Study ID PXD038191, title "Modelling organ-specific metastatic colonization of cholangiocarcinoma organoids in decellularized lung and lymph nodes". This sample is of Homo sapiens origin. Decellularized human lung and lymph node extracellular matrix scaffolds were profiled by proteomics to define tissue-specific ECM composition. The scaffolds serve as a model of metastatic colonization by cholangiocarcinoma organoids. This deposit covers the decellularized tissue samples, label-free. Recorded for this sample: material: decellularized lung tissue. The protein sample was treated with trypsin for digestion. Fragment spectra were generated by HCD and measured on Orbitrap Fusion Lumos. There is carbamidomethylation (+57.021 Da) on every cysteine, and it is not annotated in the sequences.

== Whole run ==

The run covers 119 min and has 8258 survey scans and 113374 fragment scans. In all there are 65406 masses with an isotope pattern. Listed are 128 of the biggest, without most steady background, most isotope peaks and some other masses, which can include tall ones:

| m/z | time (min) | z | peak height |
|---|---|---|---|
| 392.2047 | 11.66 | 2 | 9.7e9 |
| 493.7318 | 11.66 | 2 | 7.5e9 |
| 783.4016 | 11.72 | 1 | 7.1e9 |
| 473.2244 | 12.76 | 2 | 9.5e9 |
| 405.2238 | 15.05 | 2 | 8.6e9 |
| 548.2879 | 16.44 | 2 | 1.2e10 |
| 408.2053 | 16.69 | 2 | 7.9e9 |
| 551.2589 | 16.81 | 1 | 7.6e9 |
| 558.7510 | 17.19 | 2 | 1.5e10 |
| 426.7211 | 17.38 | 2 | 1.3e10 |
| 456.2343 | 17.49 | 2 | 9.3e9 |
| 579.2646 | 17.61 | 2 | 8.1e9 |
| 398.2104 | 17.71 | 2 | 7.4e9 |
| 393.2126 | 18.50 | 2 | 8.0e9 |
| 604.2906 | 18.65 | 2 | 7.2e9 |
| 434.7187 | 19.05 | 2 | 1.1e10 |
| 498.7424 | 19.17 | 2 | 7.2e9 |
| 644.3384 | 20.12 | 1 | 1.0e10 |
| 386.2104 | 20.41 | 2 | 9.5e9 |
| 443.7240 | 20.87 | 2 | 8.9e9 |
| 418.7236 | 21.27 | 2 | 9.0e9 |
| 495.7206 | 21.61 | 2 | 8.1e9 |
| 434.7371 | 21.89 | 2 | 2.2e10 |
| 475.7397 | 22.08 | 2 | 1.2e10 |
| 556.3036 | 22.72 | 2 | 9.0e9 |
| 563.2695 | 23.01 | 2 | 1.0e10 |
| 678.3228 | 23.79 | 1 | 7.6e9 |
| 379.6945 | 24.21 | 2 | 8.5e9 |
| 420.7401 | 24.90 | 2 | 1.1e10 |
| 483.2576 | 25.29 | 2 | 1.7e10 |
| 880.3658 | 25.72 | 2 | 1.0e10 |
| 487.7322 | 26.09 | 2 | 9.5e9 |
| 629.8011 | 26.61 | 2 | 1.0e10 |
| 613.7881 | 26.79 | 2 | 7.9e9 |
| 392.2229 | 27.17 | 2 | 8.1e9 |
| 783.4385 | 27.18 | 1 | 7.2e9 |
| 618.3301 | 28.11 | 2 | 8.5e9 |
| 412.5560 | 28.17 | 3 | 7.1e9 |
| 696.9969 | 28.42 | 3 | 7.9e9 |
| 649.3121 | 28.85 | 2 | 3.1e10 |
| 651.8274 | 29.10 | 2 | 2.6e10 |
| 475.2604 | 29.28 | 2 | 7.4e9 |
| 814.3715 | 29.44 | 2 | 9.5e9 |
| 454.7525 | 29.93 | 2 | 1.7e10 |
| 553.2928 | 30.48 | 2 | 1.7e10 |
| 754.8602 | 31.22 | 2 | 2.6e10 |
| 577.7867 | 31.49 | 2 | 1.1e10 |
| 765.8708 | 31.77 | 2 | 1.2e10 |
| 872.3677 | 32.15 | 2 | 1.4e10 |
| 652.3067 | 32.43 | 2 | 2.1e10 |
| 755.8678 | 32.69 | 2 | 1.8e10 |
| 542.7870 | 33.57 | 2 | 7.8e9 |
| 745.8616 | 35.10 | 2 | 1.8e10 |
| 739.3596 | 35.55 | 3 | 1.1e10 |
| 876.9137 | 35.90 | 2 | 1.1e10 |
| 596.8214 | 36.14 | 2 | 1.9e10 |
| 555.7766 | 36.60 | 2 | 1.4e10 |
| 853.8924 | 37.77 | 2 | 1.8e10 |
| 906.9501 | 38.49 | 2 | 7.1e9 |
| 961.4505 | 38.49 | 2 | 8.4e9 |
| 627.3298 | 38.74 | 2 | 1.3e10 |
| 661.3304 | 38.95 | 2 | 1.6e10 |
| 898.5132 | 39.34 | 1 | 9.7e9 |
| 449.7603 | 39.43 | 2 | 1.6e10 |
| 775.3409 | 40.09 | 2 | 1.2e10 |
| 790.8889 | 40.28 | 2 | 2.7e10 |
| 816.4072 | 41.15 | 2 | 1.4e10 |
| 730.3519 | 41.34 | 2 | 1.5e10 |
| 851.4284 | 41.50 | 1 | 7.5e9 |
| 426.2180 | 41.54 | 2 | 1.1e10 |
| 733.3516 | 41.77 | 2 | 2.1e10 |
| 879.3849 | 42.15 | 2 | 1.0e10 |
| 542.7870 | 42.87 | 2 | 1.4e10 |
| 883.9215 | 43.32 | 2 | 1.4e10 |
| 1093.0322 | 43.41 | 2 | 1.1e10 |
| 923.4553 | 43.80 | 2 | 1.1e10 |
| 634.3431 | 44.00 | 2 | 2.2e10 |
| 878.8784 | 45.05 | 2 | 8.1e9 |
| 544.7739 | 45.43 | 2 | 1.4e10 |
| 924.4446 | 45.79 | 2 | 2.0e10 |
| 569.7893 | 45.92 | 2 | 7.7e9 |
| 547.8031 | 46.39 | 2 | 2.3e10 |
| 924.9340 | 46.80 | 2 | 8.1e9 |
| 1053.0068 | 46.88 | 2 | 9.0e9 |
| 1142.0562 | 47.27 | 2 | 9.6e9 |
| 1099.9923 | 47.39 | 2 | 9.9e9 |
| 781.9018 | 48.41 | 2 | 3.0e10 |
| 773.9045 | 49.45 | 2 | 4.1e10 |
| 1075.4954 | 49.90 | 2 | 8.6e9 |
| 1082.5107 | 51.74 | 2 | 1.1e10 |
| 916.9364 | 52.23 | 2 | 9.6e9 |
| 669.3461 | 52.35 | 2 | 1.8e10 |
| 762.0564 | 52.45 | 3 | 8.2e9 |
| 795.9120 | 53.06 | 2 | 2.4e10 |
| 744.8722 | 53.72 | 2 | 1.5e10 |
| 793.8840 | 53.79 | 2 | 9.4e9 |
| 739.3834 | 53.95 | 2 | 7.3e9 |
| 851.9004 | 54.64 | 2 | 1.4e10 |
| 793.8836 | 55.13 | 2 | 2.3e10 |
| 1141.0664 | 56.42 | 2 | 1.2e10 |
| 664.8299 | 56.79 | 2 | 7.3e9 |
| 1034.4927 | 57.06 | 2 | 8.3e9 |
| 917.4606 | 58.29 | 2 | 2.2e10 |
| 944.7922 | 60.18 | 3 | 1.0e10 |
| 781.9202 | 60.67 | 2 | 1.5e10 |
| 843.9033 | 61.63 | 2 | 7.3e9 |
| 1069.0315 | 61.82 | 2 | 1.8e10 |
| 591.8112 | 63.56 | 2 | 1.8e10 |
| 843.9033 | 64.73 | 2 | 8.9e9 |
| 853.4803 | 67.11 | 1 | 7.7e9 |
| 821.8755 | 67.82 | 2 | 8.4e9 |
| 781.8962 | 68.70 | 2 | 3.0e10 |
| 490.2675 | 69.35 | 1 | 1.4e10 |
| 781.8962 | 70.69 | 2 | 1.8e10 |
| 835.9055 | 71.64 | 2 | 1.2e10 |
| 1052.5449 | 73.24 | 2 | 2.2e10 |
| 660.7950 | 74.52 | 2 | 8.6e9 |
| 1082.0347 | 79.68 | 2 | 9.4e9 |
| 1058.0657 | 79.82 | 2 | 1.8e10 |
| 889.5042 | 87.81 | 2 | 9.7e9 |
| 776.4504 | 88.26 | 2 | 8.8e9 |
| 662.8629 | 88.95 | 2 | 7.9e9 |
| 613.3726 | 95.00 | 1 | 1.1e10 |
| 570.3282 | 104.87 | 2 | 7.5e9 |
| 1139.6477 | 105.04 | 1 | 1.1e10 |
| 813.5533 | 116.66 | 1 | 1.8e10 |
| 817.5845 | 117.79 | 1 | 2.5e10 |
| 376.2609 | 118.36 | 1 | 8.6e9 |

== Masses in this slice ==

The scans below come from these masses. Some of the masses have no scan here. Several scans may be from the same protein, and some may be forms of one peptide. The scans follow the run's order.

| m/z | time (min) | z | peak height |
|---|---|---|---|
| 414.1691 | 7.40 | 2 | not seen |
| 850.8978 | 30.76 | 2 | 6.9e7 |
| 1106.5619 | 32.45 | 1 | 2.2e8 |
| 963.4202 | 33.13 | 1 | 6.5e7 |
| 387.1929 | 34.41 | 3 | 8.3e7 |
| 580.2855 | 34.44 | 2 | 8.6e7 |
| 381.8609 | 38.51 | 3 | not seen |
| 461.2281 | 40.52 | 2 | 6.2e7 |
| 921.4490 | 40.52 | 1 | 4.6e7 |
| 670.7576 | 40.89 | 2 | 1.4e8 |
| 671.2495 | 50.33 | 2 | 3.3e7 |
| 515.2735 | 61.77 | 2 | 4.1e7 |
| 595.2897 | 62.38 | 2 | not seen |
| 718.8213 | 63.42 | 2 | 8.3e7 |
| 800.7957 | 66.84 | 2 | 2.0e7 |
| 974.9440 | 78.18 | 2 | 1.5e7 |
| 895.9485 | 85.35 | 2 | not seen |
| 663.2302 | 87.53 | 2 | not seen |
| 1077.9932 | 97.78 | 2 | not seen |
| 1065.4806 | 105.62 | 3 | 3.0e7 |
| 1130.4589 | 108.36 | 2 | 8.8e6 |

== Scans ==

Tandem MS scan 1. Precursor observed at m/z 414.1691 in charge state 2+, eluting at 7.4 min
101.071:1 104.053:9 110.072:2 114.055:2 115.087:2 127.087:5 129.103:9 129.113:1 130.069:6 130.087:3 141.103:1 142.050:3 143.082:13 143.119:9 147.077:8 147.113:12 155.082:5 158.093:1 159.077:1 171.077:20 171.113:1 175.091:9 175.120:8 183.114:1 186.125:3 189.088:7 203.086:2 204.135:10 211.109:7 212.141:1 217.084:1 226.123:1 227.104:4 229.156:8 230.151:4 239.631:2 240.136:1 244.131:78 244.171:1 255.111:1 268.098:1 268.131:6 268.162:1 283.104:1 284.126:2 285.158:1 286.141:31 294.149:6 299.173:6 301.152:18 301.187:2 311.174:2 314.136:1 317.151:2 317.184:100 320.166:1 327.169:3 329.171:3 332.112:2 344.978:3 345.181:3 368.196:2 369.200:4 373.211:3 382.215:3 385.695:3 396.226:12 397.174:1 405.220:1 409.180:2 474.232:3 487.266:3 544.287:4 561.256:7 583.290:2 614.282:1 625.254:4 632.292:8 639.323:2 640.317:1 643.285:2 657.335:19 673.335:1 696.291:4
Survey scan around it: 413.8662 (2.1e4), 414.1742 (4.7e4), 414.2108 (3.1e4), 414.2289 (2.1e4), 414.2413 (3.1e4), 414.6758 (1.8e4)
Matched peaks:
| m/z | ion |
|---|---|
| 147.11 | y1 +K |
| 294.15 | y2 +M[+15.9949] |
| 409.18 | y3 +D |
| 625.25 | y5 +SE |
| 696.29 | y6 +A |
| 203.09 | b2 +MA |
| 129.10 | y1-H2O |
| 130.09 | y1-NH3 |
| 230.15 | y2-CH4SO |
| 345.18 | y3-CH4SO |
| 561.26 | y5-CH4SO |
| 632.29 | y6-CH4SO |
| 175.09 | a2 |
| 104.05 | immonium M |
Sequence: MASEDM[+15.9949]K
P(correct): 75%
Protein: Fibrillin-1 (FBN1, P35555), if the peptide is right

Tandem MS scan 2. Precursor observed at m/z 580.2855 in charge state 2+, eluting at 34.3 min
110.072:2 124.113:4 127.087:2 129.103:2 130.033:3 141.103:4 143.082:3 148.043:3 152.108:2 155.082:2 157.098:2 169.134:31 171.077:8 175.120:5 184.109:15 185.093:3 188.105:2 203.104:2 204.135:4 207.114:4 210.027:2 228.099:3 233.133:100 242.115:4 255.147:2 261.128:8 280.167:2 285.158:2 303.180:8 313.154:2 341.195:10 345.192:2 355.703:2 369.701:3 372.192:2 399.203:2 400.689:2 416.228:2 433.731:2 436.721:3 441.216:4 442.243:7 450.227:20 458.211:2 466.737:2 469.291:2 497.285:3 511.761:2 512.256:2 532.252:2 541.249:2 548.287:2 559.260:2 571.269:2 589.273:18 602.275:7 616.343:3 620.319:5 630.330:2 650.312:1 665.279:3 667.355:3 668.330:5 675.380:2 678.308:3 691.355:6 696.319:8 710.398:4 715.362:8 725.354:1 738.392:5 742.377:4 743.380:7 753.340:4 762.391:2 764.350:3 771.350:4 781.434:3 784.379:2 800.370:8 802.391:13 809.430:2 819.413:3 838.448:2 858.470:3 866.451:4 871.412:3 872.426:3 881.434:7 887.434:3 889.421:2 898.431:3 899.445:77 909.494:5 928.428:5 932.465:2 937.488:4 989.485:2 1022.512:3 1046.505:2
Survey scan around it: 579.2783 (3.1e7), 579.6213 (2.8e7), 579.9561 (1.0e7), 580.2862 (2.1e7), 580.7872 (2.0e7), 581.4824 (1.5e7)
Matched peaks:
| m/z | ion |
|---|---|
| 204.14 | y2 +GK |
| 341.20 | y3 +H |
| 442.24 | y4 +T |
| 602.28 | y5 +C |
| 715.36 | y6 +L |
| 802.39 | y7 +S |
| 899.45 | y8 +P |
| 450.23 | y8^2 |
| 261.13 | b2 +M[+15.9949]I |
| 129.10 | y1-H2O |
| 784.38 | y7-H2O |
| 881.43 | y8-H2O |
| 233.13 | a2 |
| 548.29 | parent-CH4SO^2 |
| 157.10 | internal PS-CO |
| 185.09 | internal PS |
| 458.21 | internal PSLC |
| 559.26 | internal PSLCT |
| 696.32 | internal PSLCTH |
| 110.07 | immonium H |
Sequence: M[+15.9949]IPSLCTHGK
P(correct): 99%
Protein: Fibrillin-1 (FBN1, P35555)

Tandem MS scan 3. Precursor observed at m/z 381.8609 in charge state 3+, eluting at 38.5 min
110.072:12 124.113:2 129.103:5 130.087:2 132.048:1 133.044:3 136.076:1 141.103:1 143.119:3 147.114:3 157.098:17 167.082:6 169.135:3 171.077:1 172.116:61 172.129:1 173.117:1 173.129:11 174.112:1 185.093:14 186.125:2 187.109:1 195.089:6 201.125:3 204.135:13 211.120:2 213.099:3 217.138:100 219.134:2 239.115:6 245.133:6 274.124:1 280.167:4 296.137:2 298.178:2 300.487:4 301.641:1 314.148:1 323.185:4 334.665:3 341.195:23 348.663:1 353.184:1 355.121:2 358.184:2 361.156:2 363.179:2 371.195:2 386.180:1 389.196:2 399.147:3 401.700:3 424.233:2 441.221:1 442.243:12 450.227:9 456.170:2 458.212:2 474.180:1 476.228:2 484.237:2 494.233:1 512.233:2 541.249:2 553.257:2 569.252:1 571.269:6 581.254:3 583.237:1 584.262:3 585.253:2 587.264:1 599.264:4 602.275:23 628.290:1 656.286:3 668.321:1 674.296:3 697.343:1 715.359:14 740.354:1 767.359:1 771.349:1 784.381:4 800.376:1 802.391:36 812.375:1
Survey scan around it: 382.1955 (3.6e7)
Against scan 2, the neutral mass is about 16.00 Da lighter. Recurring here: scan 2's y2, y3, y4, y5, y6, y7 and y8^2. Shifted by that mass: that scan's b2 to 245.13.
Matched peaks:
| m/z | ion |
|---|---|
| 147.11 | y1 +K |
| 204.14 | y2 +G |
| 341.20 | y3 +H |
| 442.24 | y4 +T |
| 602.28 | y5 +C |
| 301.64 | y5^2 |
| 715.36 | y6 +L |
| 358.18 | y6^2 |
| 802.39 | y7 +S |
| 401.70 | y7^2 |
| 450.23 | y8^2 +P |
| 300.49 | y8^3 |
| 245.13 | b2 +MI |
| 129.10 | y1-H2O |
| 130.09 | y1-NH3 |
| 186.13 | y2-H2O |
| 187.11 | y2-NH3 |
| 323.19 | y3-H2O |
| 424.23 | y4-H2O |
| 584.26 | y5-H2O |
| 585.25 | y5-NH3 |
| 697.34 | y6-H2O |
| 784.38 | y7-H2O |
| 441.22 | y8-H2O^2 |
| 217.14 | a2 |
| 157.10 | internal PS-CO |
| 167.08 | internal PS-H2O |
| 173.13 | internal SL-CO |
| 185.09 | internal PS |
| 195.09 | internal HG |
| 201.13 | internal SL |
| 211.12 | internal TH-CO |
| 239.12 | internal TH |
| 274.12 | internal LC |
| 280.17 | internal IPS-H2O |
| 296.14 | internal THG |
| 298.18 | internal IPS |
| 361.16 | internal SLC |
| 399.15 | internal CTH |
| 456.17 | internal CTHG |
| 458.21 | internal PSLC |
| 512.23 | internal LCTH |
| 110.07 | immonium H |
| 133.04 | immonium C(cam) |
Sequence: MIPSLCTHGK
P(correct): 99%
Protein: Fibrillin-1 (FBN1, P35555)

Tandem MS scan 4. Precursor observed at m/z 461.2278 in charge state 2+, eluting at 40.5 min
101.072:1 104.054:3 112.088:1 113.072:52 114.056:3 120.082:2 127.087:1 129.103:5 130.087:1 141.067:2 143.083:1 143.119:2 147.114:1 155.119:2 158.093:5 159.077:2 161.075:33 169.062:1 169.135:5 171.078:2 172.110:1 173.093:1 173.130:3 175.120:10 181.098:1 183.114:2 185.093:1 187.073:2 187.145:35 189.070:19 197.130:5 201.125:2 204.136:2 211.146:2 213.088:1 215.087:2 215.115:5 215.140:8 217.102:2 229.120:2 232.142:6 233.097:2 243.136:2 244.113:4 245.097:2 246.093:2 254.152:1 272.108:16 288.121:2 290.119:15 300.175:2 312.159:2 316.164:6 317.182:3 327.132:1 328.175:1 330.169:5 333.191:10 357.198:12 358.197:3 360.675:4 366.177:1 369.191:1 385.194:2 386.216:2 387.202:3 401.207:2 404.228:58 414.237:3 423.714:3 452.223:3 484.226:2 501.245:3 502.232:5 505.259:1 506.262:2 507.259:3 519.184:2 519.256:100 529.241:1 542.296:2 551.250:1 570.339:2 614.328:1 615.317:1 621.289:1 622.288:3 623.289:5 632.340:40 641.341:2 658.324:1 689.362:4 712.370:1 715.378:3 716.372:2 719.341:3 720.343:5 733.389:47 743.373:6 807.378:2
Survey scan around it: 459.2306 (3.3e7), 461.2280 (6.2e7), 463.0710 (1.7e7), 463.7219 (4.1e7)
Matched peaks:
| m/z | ion |
|---|---|
| 175.12 | y1 +R |
| 232.14 | y2 +G |
| 333.19 | y3 +T |
| 404.23 | y4 +A |
| 519.26 | y5 +D |
| 632.34 | y6 +L |
| 733.39 | y7 +T |
| 189.07 | b2 +GM |
| 290.12 | b3 +T |
| 158.09 | y1-NH3 |
| 215.12 | y2-NH3 |
| 316.16 | y3-NH3 |
| 386.22 | y4-H2O |
| 387.20 | y4-NH3 |
| 501.25 | y5-H2O |
| 502.23 | y5-NH3 |
| 614.33 | y6-H2O |
| 615.32 | y6-NH3 |
| 715.38 | y7-H2O |
| 358.20 | y7-H2O^2 |
| 423.71 | y8-H2O^2 |
| 272.11 | b3-H2O |
| 385.19 | b4-H2O |
| 161.08 | a2 |
| 452.22 | parent-H2O^2 |
| 141.07 | internal TG-H2O |
| 159.08 | internal TG |
| 173.09 | internal AT |
| 187.07 | internal DA |
| 187.15 | internal TL-CO |
| 197.13 | internal TL-H2O |
| 201.13 | internal LD-CO |
| 215.09 | internal MT-H2O |
| 215.14 | internal TL |
| 229.12 | internal LD |
| 233.10 | internal MT |
| 288.12 | internal DAT |
| 312.16 | internal TLD-H2O |
| 330.17 | internal TLD |
| 401.21 | internal TLDA |
| 104.05 | immonium M |
| 112.09 | immonium R-NH3 |
Sequence: GMTLDATGR
P(correct): 99%
Protein: Fibrillin-1 (FBN1, P35555)

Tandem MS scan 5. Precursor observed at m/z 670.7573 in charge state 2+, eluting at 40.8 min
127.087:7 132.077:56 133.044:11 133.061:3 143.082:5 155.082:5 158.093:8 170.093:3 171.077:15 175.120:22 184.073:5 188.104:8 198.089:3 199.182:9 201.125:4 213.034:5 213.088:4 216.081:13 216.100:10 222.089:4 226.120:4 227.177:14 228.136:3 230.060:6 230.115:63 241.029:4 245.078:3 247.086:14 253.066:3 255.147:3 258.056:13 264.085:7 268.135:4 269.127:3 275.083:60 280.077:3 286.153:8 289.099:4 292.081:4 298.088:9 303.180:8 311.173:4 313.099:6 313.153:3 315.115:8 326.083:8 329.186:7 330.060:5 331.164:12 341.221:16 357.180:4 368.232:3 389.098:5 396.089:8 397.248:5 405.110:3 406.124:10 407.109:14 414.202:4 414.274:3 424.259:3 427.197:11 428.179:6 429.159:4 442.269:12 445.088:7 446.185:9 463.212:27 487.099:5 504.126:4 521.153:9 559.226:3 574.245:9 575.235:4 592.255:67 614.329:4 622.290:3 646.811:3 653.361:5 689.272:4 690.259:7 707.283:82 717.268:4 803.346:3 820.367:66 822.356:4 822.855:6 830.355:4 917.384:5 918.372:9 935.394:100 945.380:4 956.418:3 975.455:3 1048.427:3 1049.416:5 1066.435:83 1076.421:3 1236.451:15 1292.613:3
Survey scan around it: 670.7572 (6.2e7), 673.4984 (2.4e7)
Matched peaks:
| m/z | ion |
|---|---|
| 175.12 | y1 +R |
| 303.18 | y2 +Q |
| 463.21 | y3 +C |
| 592.26 | y4 +E |
| 707.28 | y5 +D |
| 820.37 | y6 +I |
| 935.39 | y7 +D |
| 1066.44 | y8 +M |
| 275.08 | b2 +NC |
| 406.12 | b3 +M |
| 521.15 | b4 +D |
| 158.09 | y1-NH3 |
| 286.15 | y2-NH3 |
| 446.19 | y3-NH3 |
| 574.25 | y4-H2O |
| 689.27 | y5-H2O |
| 690.26 | y5-NH3 |
| 803.35 | y6-NH3 |
| 917.38 | y7-H2O |
| 918.37 | y7-NH3 |
| 1048.43 | y8-H2O |
| 1049.42 | y8-NH3 |
| 258.06 | b2-NH3 |
| 389.10 | b3-NH3 |
| 504.13 | b4-NH3 |
| 247.09 | a2 |
| 245.08 | internal DE |
| 264.09 | internal CM-CO |
| 289.10 | internal CQ |
| 292.08 | internal CM |
| 405.11 | internal DEC |
| 407.11 | internal CMD |
| 133.04 | immonium C(cam) |
Sequence: NCMDIDECQR
P(correct): 99%
Protein: Fibrillin-1 (FBN1, P35555)

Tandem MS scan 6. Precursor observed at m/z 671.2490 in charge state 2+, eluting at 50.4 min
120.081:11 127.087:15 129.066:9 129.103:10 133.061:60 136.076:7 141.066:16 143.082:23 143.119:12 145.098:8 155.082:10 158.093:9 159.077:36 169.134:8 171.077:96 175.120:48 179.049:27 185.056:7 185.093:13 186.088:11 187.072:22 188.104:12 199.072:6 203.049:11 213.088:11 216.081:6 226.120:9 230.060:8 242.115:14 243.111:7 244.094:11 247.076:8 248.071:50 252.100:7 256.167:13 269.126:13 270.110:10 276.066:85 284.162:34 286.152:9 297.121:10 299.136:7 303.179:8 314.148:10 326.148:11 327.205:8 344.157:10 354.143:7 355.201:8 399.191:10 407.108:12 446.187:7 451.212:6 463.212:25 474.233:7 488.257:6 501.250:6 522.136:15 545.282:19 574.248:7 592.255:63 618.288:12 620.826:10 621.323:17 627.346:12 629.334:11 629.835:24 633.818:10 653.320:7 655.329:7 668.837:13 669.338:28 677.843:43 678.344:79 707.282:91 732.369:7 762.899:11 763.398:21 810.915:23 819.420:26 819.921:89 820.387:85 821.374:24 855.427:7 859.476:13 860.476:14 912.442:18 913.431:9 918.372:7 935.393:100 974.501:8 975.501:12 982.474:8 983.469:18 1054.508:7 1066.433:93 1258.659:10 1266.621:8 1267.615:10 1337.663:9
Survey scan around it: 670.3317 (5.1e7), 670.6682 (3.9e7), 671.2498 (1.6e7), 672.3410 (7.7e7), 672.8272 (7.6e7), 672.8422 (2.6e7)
Against scan 5, the neutral mass is about 0.98 Da heavier. Recurring here: scan 5's y1, y2, y3, y4, y5, y7 and y8. Moved by the same mass: scan 5's b2 to 276.07, b3 to 407.11, b4 to 522.14.
Matched peaks:
| m/z | ion |
|---|---|
| 175.12 | y1 +R |
| 303.18 | y2 +Q |
| 463.21 | y3 +C |
| 592.26 | y4 +E |
| 707.28 | y5 +D |
| 354.14 | y5^2 |
| 935.39 | y7 +DI |
| 1066.43 | y8 +M |
| 276.07 | b2 +N[+0.9840]C |
| 407.11 | b3 +M |
| 522.14 | b4 +D |
| 158.09 | y1-NH3 |
| 286.15 | y2-NH3 |
| 446.19 | y3-NH3 |
| 574.25 | y4-H2O |
| 918.37 | y7-NH3 |
| 248.07 | a2 |
Sequence: N[+0.9840]CMDIDECQR
P(correct): 99%
Protein: Fibrillin-1 (FBN1, P35555)

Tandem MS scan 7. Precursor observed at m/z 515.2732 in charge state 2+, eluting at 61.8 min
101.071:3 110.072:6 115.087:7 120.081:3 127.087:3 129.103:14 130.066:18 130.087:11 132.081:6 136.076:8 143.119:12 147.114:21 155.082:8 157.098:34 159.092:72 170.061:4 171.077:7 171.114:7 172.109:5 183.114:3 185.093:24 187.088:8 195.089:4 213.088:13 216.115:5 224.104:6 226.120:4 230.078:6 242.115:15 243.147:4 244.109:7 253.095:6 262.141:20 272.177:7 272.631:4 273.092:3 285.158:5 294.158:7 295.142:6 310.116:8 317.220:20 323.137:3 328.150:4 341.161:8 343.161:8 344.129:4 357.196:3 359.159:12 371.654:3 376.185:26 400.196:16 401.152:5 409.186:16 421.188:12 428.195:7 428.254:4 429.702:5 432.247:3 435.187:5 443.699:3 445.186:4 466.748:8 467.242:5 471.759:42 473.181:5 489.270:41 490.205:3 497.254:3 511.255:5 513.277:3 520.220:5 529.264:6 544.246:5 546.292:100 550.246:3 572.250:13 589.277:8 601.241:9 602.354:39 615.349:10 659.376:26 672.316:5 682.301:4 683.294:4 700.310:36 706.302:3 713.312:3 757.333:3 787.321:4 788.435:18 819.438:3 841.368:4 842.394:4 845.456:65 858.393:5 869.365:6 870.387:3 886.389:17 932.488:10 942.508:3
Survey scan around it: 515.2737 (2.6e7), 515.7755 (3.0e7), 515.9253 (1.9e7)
Matched peaks:
| m/z | ion |
|---|---|
| 147.11 | y1 +K |
| 317.22 | y3 +GI |
| 432.25 | y4 +D |
| 489.27 | y5 +G |
| 602.35 | y6 +I |
| 788.44 | y7 +W |
| 845.46 | y8 +G |
| 942.51 | y9 +P |
| 471.76 | y9^2 |
| 185.09 | b2 +SP |
| 242.12 | b3 +G |
| 428.20 | b4 +W |
| 129.10 | y1-H2O |
| 130.09 | y1-NH3 |
| 224.10 | b3-H2O |
| 157.10 | a2 |
| 230.08 | internal GDG |
| 341.16 | internal PGW |
| 343.16 | internal IGDG |
| 357.20 | internal GWI |
| 159.09 | immonium W |
Sequence: SPGWIGDGIK
P(correct): 99%
Protein: Fibrillin-1 (FBN1, P35555)

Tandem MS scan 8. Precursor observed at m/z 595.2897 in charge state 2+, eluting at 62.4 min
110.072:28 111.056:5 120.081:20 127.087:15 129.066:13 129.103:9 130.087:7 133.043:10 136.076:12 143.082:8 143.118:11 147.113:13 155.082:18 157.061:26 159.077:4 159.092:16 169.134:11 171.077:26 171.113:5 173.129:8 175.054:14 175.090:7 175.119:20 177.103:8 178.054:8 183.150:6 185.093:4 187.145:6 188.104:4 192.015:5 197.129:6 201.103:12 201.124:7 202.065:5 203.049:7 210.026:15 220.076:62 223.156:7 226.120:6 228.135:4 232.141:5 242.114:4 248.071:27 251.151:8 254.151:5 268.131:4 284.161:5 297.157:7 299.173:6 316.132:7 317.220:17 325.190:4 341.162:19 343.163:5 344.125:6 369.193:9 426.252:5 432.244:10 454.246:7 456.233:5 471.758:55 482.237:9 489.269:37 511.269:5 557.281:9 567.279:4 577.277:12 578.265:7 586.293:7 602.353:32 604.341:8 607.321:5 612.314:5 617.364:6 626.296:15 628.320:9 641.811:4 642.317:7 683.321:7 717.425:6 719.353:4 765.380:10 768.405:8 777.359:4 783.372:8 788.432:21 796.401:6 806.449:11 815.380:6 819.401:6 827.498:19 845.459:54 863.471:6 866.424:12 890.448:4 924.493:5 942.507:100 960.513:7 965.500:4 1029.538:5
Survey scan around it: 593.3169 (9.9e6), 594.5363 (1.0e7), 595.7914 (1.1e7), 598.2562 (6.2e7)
Relative to scan 7, the neutral mass is about 160.03 Da heavier. The peaks in common include that scan's y3, y4, y5, y6, y7, y8, y9 and y9^2.
Matched peaks:
| m/z | ion |
|---|---|
| 147.11 | y1 +K |
| 317.22 | y3 +GI |
| 432.24 | y4 +D |
| 489.27 | y5 +G |
| 602.35 | y6 +I |
| 788.43 | y7 +W |
| 845.46 | y8 +G |
| 942.51 | y9 +P |
| 471.76 | y9^2 |
| 1029.54 | y10 +S |
| 248.07 | b2 +CS |
| 129.10 | y1-H2O |
| 130.09 | y1-NH3 |
| 924.49 | y9-H2O |
| 133.04 | a1 |
| 220.08 | a2 |
| 127.09 | internal PG-CO |
| 143.12 | internal IG-CO |
| 155.08 | internal PG |
| 171.11 | internal IG |
| 185.09 | internal SP |
| 242.11 | internal SPG |
| 341.16 | internal PGW |
| 343.16 | internal IGDG |
| 454.25 | internal PGWI |
| 511.27 | internal PGWIG |
| 626.30 | internal PGWIGD |
| 159.09 | immonium W |
Sequence: CSPGWIGDGIK
P(correct): 99%
Protein: Fibrillin-1 (FBN1, P35555)

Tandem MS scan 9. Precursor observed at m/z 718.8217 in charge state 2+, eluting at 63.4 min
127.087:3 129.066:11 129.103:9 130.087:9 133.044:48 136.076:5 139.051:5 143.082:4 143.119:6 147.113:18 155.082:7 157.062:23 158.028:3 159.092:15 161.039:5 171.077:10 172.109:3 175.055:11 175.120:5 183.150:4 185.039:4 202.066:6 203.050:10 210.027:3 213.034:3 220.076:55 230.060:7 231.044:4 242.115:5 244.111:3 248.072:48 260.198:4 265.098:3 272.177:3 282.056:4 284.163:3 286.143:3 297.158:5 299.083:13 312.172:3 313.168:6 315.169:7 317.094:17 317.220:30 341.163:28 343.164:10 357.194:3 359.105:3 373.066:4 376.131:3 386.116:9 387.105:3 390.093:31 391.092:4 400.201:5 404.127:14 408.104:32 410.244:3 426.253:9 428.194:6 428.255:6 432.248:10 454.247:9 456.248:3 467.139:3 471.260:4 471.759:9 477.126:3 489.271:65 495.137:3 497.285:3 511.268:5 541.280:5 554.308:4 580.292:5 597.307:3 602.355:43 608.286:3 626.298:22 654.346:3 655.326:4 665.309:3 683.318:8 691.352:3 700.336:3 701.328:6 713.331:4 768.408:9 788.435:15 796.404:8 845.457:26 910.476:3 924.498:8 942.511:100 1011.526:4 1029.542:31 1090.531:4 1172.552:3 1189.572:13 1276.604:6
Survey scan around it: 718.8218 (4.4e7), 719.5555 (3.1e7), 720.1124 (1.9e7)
Compared with scan 8, the neutral mass is about 247.06 Da heavier. The peaks in common include that scan's y4, y5, y6, y7, y8, y9, y9^2 and y10.
Matched peaks:
| m/z | ion |
|---|---|
| 147.11 | y1 +K |
| 260.20 | y2 +I |
| 317.22 | y3 +G |
| 432.25 | y4 +D |
| 489.27 | y5 +G |
| 602.36 | y6 +I |
| 788.44 | y7 +W |
| 845.46 | y8 +G |
| 942.51 | y9 +P |
| 471.76 | y9^2 |
| 1029.54 | y10 +S |
| 1189.57 | y11 +C |
| 1276.60 | y12 +S |
| 248.07 | b2 +CS |
| 408.10 | b3 +C |
| 495.14 | b4 +S |
| 129.10 | y1-H2O |
| 130.09 | y1-NH3 |
| 471.26 | y5-H2O |
| 924.50 | y9-H2O |
| 1011.53 | y10-H2O |
| 1172.55 | y11-NH3 |
| 230.06 | b2-H2O |
| 390.09 | b3-H2O |
| 477.13 | b4-H2O |
| 133.04 | a1 |
| 220.08 | a2 |
| 467.14 | a4 |
| 127.09 | internal PG-CO |
| 155.08 | internal PG |
| 242.12 | internal SPG |
| 244.11 | internal GW |
| 286.14 | internal IGD |
| 341.16 | internal PGW |
| 343.16 | internal IGDG |
| 357.19 | internal GWI |
| 428.19 | internal SPGW |
| 454.25 | internal PGWI |
| 511.27 | internal PGWIG |
| 626.30 | internal PGWIGD |
| 159.09 | immonium W |
Sequence: CSCSPGWIGDGIK
P(correct): 99%
Protein: Fibrillin-1 (FBN1, P35555)

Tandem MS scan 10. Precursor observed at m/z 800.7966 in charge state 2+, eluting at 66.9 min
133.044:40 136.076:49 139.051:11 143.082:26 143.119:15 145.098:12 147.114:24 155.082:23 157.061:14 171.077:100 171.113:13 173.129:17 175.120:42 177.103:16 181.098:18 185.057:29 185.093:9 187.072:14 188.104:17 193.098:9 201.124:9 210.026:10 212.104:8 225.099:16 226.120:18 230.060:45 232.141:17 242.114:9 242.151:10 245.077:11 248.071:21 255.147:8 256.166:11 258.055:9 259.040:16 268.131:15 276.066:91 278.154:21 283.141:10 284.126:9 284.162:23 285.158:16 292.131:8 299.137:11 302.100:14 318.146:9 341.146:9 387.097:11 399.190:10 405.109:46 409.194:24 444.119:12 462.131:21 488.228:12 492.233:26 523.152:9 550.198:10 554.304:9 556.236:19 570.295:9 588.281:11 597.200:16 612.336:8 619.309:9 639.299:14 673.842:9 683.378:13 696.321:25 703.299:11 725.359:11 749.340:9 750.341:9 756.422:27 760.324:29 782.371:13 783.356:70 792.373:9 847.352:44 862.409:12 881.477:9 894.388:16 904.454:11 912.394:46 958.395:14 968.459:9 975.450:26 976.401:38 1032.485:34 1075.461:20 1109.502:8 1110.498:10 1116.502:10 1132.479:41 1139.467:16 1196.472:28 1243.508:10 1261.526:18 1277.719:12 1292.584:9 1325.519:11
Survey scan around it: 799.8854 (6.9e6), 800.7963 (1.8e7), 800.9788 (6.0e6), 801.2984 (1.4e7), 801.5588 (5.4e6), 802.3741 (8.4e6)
Matched peaks:
| m/z | ion |
|---|---|
| 147.11 | y1 +K |
| 278.15 | y2 +M |
| 409.19 | y3 +M |
| 556.24 | y4 +M[+15.9949] |
| 703.30 | y5 +F |
| 760.32 | y6 +G |
| 847.35 | y7 +S |
| 976.40 | y8 +E |
| 1139.47 | y9 +Y |
| 1196.47 | y10 +G |
| 1325.52 | y11 +E |
| 276.07 | b2 +CD |
| 405.11 | b3 +E |
| 462.13 | b4 +G |
| 492.23 | y4-CH4SO |
| 639.30 | y5-CH4SO |
| 696.32 | y6-CH4SO |
| 783.36 | y7-CH4SO |
| 912.39 | y8-CH4SO |
| 958.40 | y8-H2O |
| 1075.46 | y9-CH4SO |
| 1132.48 | y10-CH4SO |
| 1261.53 | y11-CH4SO |
| 258.06 | b2-H2O |
| 387.10 | b3-H2O |
| 444.12 | b4-H2O |
| 133.04 | a1 |
| 248.07 | a2 |
| 292.13 | internal SGF |
| 302.10 | internal DEG |
| 136.08 | immonium Y |
Sequence: CDEGYESGFM[+15.9949]MMK
P(correct): 95%
Close rivals: CDEGYESGFMM[+15.9949]MK (5%)
Protein: Fibrillin-1 (FBN1, P35555)

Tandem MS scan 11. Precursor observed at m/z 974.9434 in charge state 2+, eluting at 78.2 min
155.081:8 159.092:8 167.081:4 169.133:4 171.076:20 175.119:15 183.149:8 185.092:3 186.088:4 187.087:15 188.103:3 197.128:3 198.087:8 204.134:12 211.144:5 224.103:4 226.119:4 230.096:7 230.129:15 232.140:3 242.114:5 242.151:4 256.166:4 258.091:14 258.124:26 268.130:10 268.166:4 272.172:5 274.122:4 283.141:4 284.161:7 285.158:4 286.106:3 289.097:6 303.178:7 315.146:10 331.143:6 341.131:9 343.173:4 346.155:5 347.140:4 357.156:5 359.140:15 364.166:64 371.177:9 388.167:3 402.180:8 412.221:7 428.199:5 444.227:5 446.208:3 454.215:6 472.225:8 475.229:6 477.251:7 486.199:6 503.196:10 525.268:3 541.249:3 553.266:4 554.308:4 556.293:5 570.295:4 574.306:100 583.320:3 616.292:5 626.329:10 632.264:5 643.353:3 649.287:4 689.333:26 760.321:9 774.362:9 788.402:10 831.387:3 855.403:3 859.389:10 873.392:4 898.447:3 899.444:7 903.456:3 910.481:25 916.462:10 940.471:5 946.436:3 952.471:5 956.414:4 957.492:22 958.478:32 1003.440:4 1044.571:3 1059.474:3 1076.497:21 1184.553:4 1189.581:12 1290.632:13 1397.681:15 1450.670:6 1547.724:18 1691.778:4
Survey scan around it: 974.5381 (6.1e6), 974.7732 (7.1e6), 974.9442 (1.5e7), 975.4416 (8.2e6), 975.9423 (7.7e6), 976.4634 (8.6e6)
Matched peaks:
| m/z | ion |
|---|---|
| 204.13 | y2 +GK |
| 364.17 | y3 +C |
| 477.25 | y4 +I |
| 574.31 | y5 +P |
| 689.33 | y6 +D |
| 788.40 | y7 +V |
| 916.46 | y8 +Q |
| 1076.50 | y9 +C |
| 1189.58 | y10 +L |
| 1290.63 | y11 +T |
| 1450.67 | y12 +C |
| 1547.72 | y13 +P |
| 774.36 | y13^2 |
| 1691.78 | y15 +GS |
| 258.12 | b2 +AW |
| 315.15 | b3 +G |
| 402.18 | b4 +S |
| 760.32 | b7 +PCT |
| 873.39 | b8 +L |
| 346.16 | y3-H2O |
| 347.14 | y3-NH3 |
| 898.45 | y8-H2O |
| 899.44 | y8-NH3 |
| 1059.47 | y9-NH3 |
| 855.40 | b8-H2O |
| 230.13 | a2 |
| 167.08 | internal SP-H2O |
| 183.15 | internal PI-CO |
| 185.09 | internal SP |
| 211.14 | internal PI |
| 224.10 | internal GSP-H2O |
| 230.10 | internal PC-CO |
| 242.11 | internal GSP |
| 258.09 | internal PC |
| 274.12 | internal LC |
| 289.10 | internal CQ |
| 331.14 | internal WGS |
| 341.13 | internal PCT-H2O |
| 359.14 | internal PCT |
| 371.18 | internal PIC |
| 388.17 | internal CQV |
| 428.20 | internal WGSP |
| 472.23 | internal PCTL |
| 503.20 | internal CQVD |
| 159.09 | immonium W |
Sequence: AWGSPCTLCQVDPICGK
P(correct): 99%
Protein: Fibrillin-1 (FBN1, P35555)

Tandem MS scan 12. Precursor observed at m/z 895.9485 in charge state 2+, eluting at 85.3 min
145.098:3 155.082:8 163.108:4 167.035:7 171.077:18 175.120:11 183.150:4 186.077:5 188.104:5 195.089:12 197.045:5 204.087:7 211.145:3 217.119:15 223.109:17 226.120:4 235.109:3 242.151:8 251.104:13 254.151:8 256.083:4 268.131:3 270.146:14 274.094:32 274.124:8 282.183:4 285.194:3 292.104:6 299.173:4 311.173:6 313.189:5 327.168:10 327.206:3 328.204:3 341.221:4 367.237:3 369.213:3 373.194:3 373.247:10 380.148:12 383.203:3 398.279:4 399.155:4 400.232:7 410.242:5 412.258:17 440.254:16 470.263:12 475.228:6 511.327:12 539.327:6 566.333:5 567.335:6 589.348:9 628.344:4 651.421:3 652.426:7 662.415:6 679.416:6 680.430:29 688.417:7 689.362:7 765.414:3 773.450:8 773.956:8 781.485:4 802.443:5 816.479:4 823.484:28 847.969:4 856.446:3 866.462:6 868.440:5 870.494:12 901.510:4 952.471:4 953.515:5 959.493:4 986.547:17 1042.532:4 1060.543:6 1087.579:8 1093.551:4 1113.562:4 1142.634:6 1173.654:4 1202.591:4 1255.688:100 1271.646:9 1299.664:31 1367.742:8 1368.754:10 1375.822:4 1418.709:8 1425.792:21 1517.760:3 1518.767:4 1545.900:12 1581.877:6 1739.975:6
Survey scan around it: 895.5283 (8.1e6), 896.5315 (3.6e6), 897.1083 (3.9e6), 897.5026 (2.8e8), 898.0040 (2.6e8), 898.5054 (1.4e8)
Matched peaks:
| m/z | ion |
|---|---|
| 175.12 | y1 +R |
| 589.35 | y5 |
| 816.48 | y7 +NL |
| 1113.56 | y9 +CH |
| 1271.65 | y11 +GT |
| 1418.71 | y12 +F |
| 1517.76 | y13 +V |
| 274.12 | b2 +IC |
| 373.19 | b3 +V |
| 400.23 | y7-NH3^2 |
| 1518.77 | y13 iso1 |
Sequence: ICVFGTCHNLPGLFR
P(correct): 85%
Protein: Fibrillin-1 (FBN1, P35555)

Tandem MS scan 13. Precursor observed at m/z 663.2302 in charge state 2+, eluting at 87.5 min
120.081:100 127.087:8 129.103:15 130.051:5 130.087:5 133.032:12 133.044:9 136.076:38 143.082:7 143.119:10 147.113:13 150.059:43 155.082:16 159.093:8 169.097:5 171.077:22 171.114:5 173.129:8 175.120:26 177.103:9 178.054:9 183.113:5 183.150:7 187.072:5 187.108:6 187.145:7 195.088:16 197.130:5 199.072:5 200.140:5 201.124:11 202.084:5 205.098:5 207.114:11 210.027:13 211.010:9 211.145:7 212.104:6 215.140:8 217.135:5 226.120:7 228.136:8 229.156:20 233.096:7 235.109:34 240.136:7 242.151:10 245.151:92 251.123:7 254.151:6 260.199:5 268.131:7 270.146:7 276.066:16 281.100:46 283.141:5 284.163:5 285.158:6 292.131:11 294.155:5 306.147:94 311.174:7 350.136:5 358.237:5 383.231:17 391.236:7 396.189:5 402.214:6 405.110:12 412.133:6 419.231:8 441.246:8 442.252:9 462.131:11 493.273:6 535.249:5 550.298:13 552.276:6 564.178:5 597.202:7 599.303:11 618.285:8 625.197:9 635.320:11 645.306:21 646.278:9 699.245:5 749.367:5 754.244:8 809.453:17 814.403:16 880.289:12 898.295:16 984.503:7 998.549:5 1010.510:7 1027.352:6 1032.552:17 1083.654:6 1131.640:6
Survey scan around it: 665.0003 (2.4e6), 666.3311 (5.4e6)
Relative to scan 10, the neutral mass is about 275.13 Da lighter. Shared peaks include that scan's b2, b3 and b4. Moved by the same mass: that scan's y4 to 281.10 (y2 here).
Matched peaks:
| m/z | ion |
|---|---|
| 150.06 | y1 +M |
| 281.10 | y2 +M |
| 276.07 | b2 +CD |
| 405.11 | b3 +E |
| 462.13 | b4 +G |
| 625.20 | b5 +Y |
| 754.24 | b6 +E |
| 898.30 | b8 +SG |
| 880.29 | b8-H2O |
| 1027.35 | b9-H2O |
| 133.04 | a1 |
| 597.20 | a5 |
| 292.13 | internal SGF |
| 350.14 | internal EGY |
| 120.08 | immonium F |
| 136.08 | immonium Y |
Sequence: CDEGYESGFMM
P(correct): 99%
Protein: Fibrillin-1 (FBN1, P35555)

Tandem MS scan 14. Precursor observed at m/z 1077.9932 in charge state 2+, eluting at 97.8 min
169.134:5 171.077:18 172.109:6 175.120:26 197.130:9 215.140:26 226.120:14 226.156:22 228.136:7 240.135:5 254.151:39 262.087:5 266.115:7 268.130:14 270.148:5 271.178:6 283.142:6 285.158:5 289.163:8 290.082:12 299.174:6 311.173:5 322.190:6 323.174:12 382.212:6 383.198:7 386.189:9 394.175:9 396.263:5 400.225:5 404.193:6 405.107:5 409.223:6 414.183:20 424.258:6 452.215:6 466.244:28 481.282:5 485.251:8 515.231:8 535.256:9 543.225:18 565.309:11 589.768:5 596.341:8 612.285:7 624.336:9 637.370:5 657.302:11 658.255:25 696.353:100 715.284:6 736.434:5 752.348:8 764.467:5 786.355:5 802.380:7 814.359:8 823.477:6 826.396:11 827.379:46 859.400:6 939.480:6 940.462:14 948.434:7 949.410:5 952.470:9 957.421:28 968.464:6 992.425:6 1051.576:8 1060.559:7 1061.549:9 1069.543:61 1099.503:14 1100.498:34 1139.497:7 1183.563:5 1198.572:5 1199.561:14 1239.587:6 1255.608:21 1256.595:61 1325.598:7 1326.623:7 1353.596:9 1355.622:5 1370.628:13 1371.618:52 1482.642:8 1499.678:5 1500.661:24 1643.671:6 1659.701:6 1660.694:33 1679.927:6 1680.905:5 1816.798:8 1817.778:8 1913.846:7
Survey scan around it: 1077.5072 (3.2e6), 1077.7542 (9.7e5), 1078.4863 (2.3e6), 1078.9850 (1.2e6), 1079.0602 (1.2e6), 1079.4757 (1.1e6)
Matched peaks:
| m/z | ion |
|---|---|
| 175.12 | y1 +R |
| 322.19 | y2 +F |
| 409.22 | y3 +S |
| 466.24 | y4 +G |
| 565.31 | y5 +V |
| 827.38 | y7 +N[+0.9840]M[+15.9949] |
| 940.46 | y8 +I |
| 1100.50 | y9 +C |
| 1199.56 | y10 +V |
| 1256.60 | y11 +G |
| 1370.63 | y12 +N |
| 1499.68 | y13 +E |
| 1659.70 | y14 +C |
| 1353.60 | y12-NH3 |
| 1482.64 | y13-NH3 |
| 215.14 | a2 |
| 254.15 | internal PGV |
| 414.18 | internal PGVC |
| 543.23 | internal PGVCE |
Sequence: EIPGVCENGVCIN[+0.9840]M[+15.9949]VGSFR
P(correct): 95%
Protein: Fibrillin-1 (FBN1, P35555)

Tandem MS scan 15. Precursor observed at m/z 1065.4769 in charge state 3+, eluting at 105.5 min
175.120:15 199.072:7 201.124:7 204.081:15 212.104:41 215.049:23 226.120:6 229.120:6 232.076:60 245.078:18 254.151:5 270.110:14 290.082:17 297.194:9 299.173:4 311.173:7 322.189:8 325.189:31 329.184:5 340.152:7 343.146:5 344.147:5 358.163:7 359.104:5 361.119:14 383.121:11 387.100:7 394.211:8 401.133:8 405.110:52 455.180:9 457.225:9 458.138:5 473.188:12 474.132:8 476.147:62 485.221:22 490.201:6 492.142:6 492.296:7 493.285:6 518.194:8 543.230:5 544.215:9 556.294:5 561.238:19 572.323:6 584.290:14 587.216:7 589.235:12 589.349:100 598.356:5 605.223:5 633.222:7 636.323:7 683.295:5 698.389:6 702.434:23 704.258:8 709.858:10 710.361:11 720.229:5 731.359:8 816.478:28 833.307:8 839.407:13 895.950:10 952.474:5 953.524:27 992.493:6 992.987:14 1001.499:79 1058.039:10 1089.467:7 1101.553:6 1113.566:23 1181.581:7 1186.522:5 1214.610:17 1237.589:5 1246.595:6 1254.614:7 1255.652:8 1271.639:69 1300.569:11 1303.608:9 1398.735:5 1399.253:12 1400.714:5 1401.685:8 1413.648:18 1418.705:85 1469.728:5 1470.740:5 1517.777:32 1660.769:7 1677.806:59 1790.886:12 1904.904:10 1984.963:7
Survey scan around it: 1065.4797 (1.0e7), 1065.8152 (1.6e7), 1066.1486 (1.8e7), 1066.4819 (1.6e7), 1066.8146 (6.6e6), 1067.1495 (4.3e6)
Relative to scan 12, this peptide measures about 1403.53 Da heavier. Recurring here: scan 12's y1, y5, y7, y9, y11, y12 and y13.
Matched peaks:
| m/z | ion |
|---|---|
| 175.12 | y1 +R |
| 322.19 | y2 +F |
| 492.30 | y4 +GL |
| 589.35 | y5 +P |
| 702.43 | y6 +L |
| 816.48 | y7 +N |
| 1113.57 | y9 +CH |
| 1214.61 | y10 +T |
| 1271.64 | y11 +G |
| 636.32 | y11^2 |
| 1418.71 | y12 +F |
| 709.86 | y12^2 |
| 1517.78 | y13 +V |
| 1677.81 | y14 +C |
| 839.41 | y14^2 |
| 1790.89 | y15 +I |
| 895.95 | y15^2 |
| 1001.50 | y17^2 +PN |
| 1058.04 | y18^2 +L |
| 1101.55 | y19^2 +S |
| 1181.58 | y20^2 +C |
| 1303.61 | y22^2 +DE |
| 232.08 | b2 +AC |
| 361.12 | b3 +E |
| 476.15 | b4 +D |
| 589.24 | b5 +I |
| 704.26 | b6 +D |
| 833.31 | b7 +E |
| 572.32 | y5-NH3 |
| 1254.61 | y11-NH3 |
| 1401.69 | y12-NH3 |
| 1660.77 | y14-NH3 |
| 1984.96 | y17-NH3 |
| 992.49 | y17-H2O^2 |
| 992.99 | y17-NH3^2 |
| 1237.59 | y21-NH3^2 |
| 458.14 | b4-H2O |
| 204.08 | a2 |
| 561.24 | a5 |
| 201.12 | internal SL |
| 212.10 | internal PN |
| 229.12 | internal DI |
| 245.08 | internal ED |
| 290.08 | internal CE |
| 325.19 | internal LPN |
| 340.15 | internal EDI-H2O |
| 344.15 | internal DID |
| 358.16 | internal EDI |
| 387.10 | internal CED-H2O |
| 405.11 | internal CED |
| 473.19 | internal EDID |
| 485.22 | internal PNIC |
| 490.20 | internal ECSL |
| 492.14 | internal DECS |
| 518.19 | internal CEDI |
| 584.29 | internal PNICV |
| 731.36 | internal PNICVF |
| 710.36 | y12^2 iso1 |
Sequence: ACEDIDECSLPNICVFGTCHNLPGLFR
P(correct): 99%
Protein: Fibrillin-1 (FBN1, P35555)

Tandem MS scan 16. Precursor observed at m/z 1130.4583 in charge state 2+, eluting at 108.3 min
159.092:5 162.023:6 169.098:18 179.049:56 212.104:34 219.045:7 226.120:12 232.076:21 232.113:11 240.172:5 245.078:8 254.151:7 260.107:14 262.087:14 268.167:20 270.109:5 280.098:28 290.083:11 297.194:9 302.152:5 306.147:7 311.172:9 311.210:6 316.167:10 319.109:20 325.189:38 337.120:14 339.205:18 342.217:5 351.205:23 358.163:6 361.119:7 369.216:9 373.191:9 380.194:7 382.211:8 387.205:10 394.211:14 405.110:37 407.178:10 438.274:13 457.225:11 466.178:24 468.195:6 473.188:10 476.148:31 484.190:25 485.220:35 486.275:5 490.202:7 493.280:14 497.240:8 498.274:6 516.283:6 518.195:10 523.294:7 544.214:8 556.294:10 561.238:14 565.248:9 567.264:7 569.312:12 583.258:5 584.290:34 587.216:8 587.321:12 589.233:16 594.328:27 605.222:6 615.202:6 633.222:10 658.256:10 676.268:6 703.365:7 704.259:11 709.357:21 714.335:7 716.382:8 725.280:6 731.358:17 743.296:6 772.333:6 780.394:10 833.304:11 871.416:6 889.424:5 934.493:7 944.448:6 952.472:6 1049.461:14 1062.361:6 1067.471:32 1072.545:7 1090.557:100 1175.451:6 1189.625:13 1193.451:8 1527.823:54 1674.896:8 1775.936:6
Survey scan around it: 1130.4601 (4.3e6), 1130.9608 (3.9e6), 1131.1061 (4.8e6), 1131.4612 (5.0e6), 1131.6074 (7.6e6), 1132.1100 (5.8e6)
Relative to scan 15, the neutral mass is about 934.51 Da lighter. Shared peaks include scan 15's b2, b3, b4, b5, b6 and b7. Shifted by that mass: scan 15's y10 to 280.10 (y2 here), y12 to 484.19 (y4 here), y13 to 583.26 (y5 here), y14 to 743.30 (y6 here).
Matched peaks:
| m/z | ion |
|---|---|
| 179.05 | y1 +C |
| 280.10 | y2 +T |
| 337.12 | y3 +G |
| 484.19 | y4 +F |
| 583.26 | y5 +V |
| 743.30 | y6 +C |
| 1067.47 | y9 +PNI |
| 232.08 | b2 +AC |
| 361.12 | b3 +E |
| 476.15 | b4 +D |
| 589.23 | b5 +I |
| 704.26 | b6 +D |
| 833.30 | b7 +E |
| 1193.45 | b10 +CSL |
| 262.09 | y2-H2O |
| 319.11 | y3-H2O |
| 466.18 | y4-H2O |
| 565.25 | y5-H2O |
| 725.28 | y6-H2O |
| 1049.46 | y9-H2O |
| 1062.36 | b9-H2O |
| 1175.45 | b10-H2O |
| 561.24 | a5 |
| 676.27 | a6 |
| 306.15 | internal FGT |
| 325.19 | internal LPN |
| 358.16 | internal EDI |
| 373.19 | internal ICV |
| 405.11 | internal CED |
| 407.18 | internal CVF |
| 438.27 | internal LPNI |
| 473.19 | internal EDID |
| 485.22 | internal PNIC |
| 490.20 | internal ECSL |
| 518.20 | internal CEDI |
| 584.29 | internal PNICV |
| 731.36 | internal PNICVF |
Sequence: ACEDIDECSLPNICVFGTC
P(correct): 99%
Protein: Fibrillin-1 (FBN1, P35555)

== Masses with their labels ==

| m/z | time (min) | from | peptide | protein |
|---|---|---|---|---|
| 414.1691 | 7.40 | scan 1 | MASEDM[+15.9949]K (uncertain) | FBN1, if the peptide is right |
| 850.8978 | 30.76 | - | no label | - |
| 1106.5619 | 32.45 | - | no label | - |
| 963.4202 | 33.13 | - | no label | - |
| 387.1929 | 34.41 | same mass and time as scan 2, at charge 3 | M[+15.9949]IPSLCTHGK | FBN1 |
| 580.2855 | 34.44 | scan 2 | M[+15.9949]IPSLCTHGK | FBN1 |
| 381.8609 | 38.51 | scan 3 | MIPSLCTHGK | FBN1 |
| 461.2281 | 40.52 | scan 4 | GMTLDATGR | FBN1 |
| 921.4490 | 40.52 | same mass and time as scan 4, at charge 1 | GMTLDATGR | FBN1 |
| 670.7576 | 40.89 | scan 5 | NCMDIDECQR | FBN1 |
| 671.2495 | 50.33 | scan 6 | N[+0.9840]CMDIDECQR | FBN1 |
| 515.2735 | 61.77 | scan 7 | SPGWIGDGIK | FBN1 |
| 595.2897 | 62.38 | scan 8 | CSPGWIGDGIK | FBN1 |
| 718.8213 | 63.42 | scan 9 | CSCSPGWIGDGIK | FBN1 |
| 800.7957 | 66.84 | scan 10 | CDEGYESGFM[+15.9949]MMK (site uncertain) | FBN1 |
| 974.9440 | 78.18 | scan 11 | AWGSPCTLCQVDPICGK | FBN1 |
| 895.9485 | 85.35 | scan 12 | ICVFGTCHNLPGLFR | FBN1 |
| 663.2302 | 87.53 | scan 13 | CDEGYESGFMM | FBN1 |
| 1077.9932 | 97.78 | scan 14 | EIPGVCENGVCIN[+0.9840]M[+15.9949]VGSFR | FBN1 |
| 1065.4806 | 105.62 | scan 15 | ACEDIDECSLPNICVFGTCHNLPGLFR | FBN1 |
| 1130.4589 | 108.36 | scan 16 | ACEDIDECSLPNICVFGTC | FBN1 |

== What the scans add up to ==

- Scans 2, 3, 4, 5, 6, 7, 8, 9, 10, 11, 12, 13, 14, 15 and 16: 13 peptides of Fibrillin-1 (FBN1, P35555). These scans cover residues 882-898, 940-948, 1034-1043, 1097-1119, 1348-1360, 1443-1469 and 1772-1790 of its 2871 residues. Scan 1 may belong here too.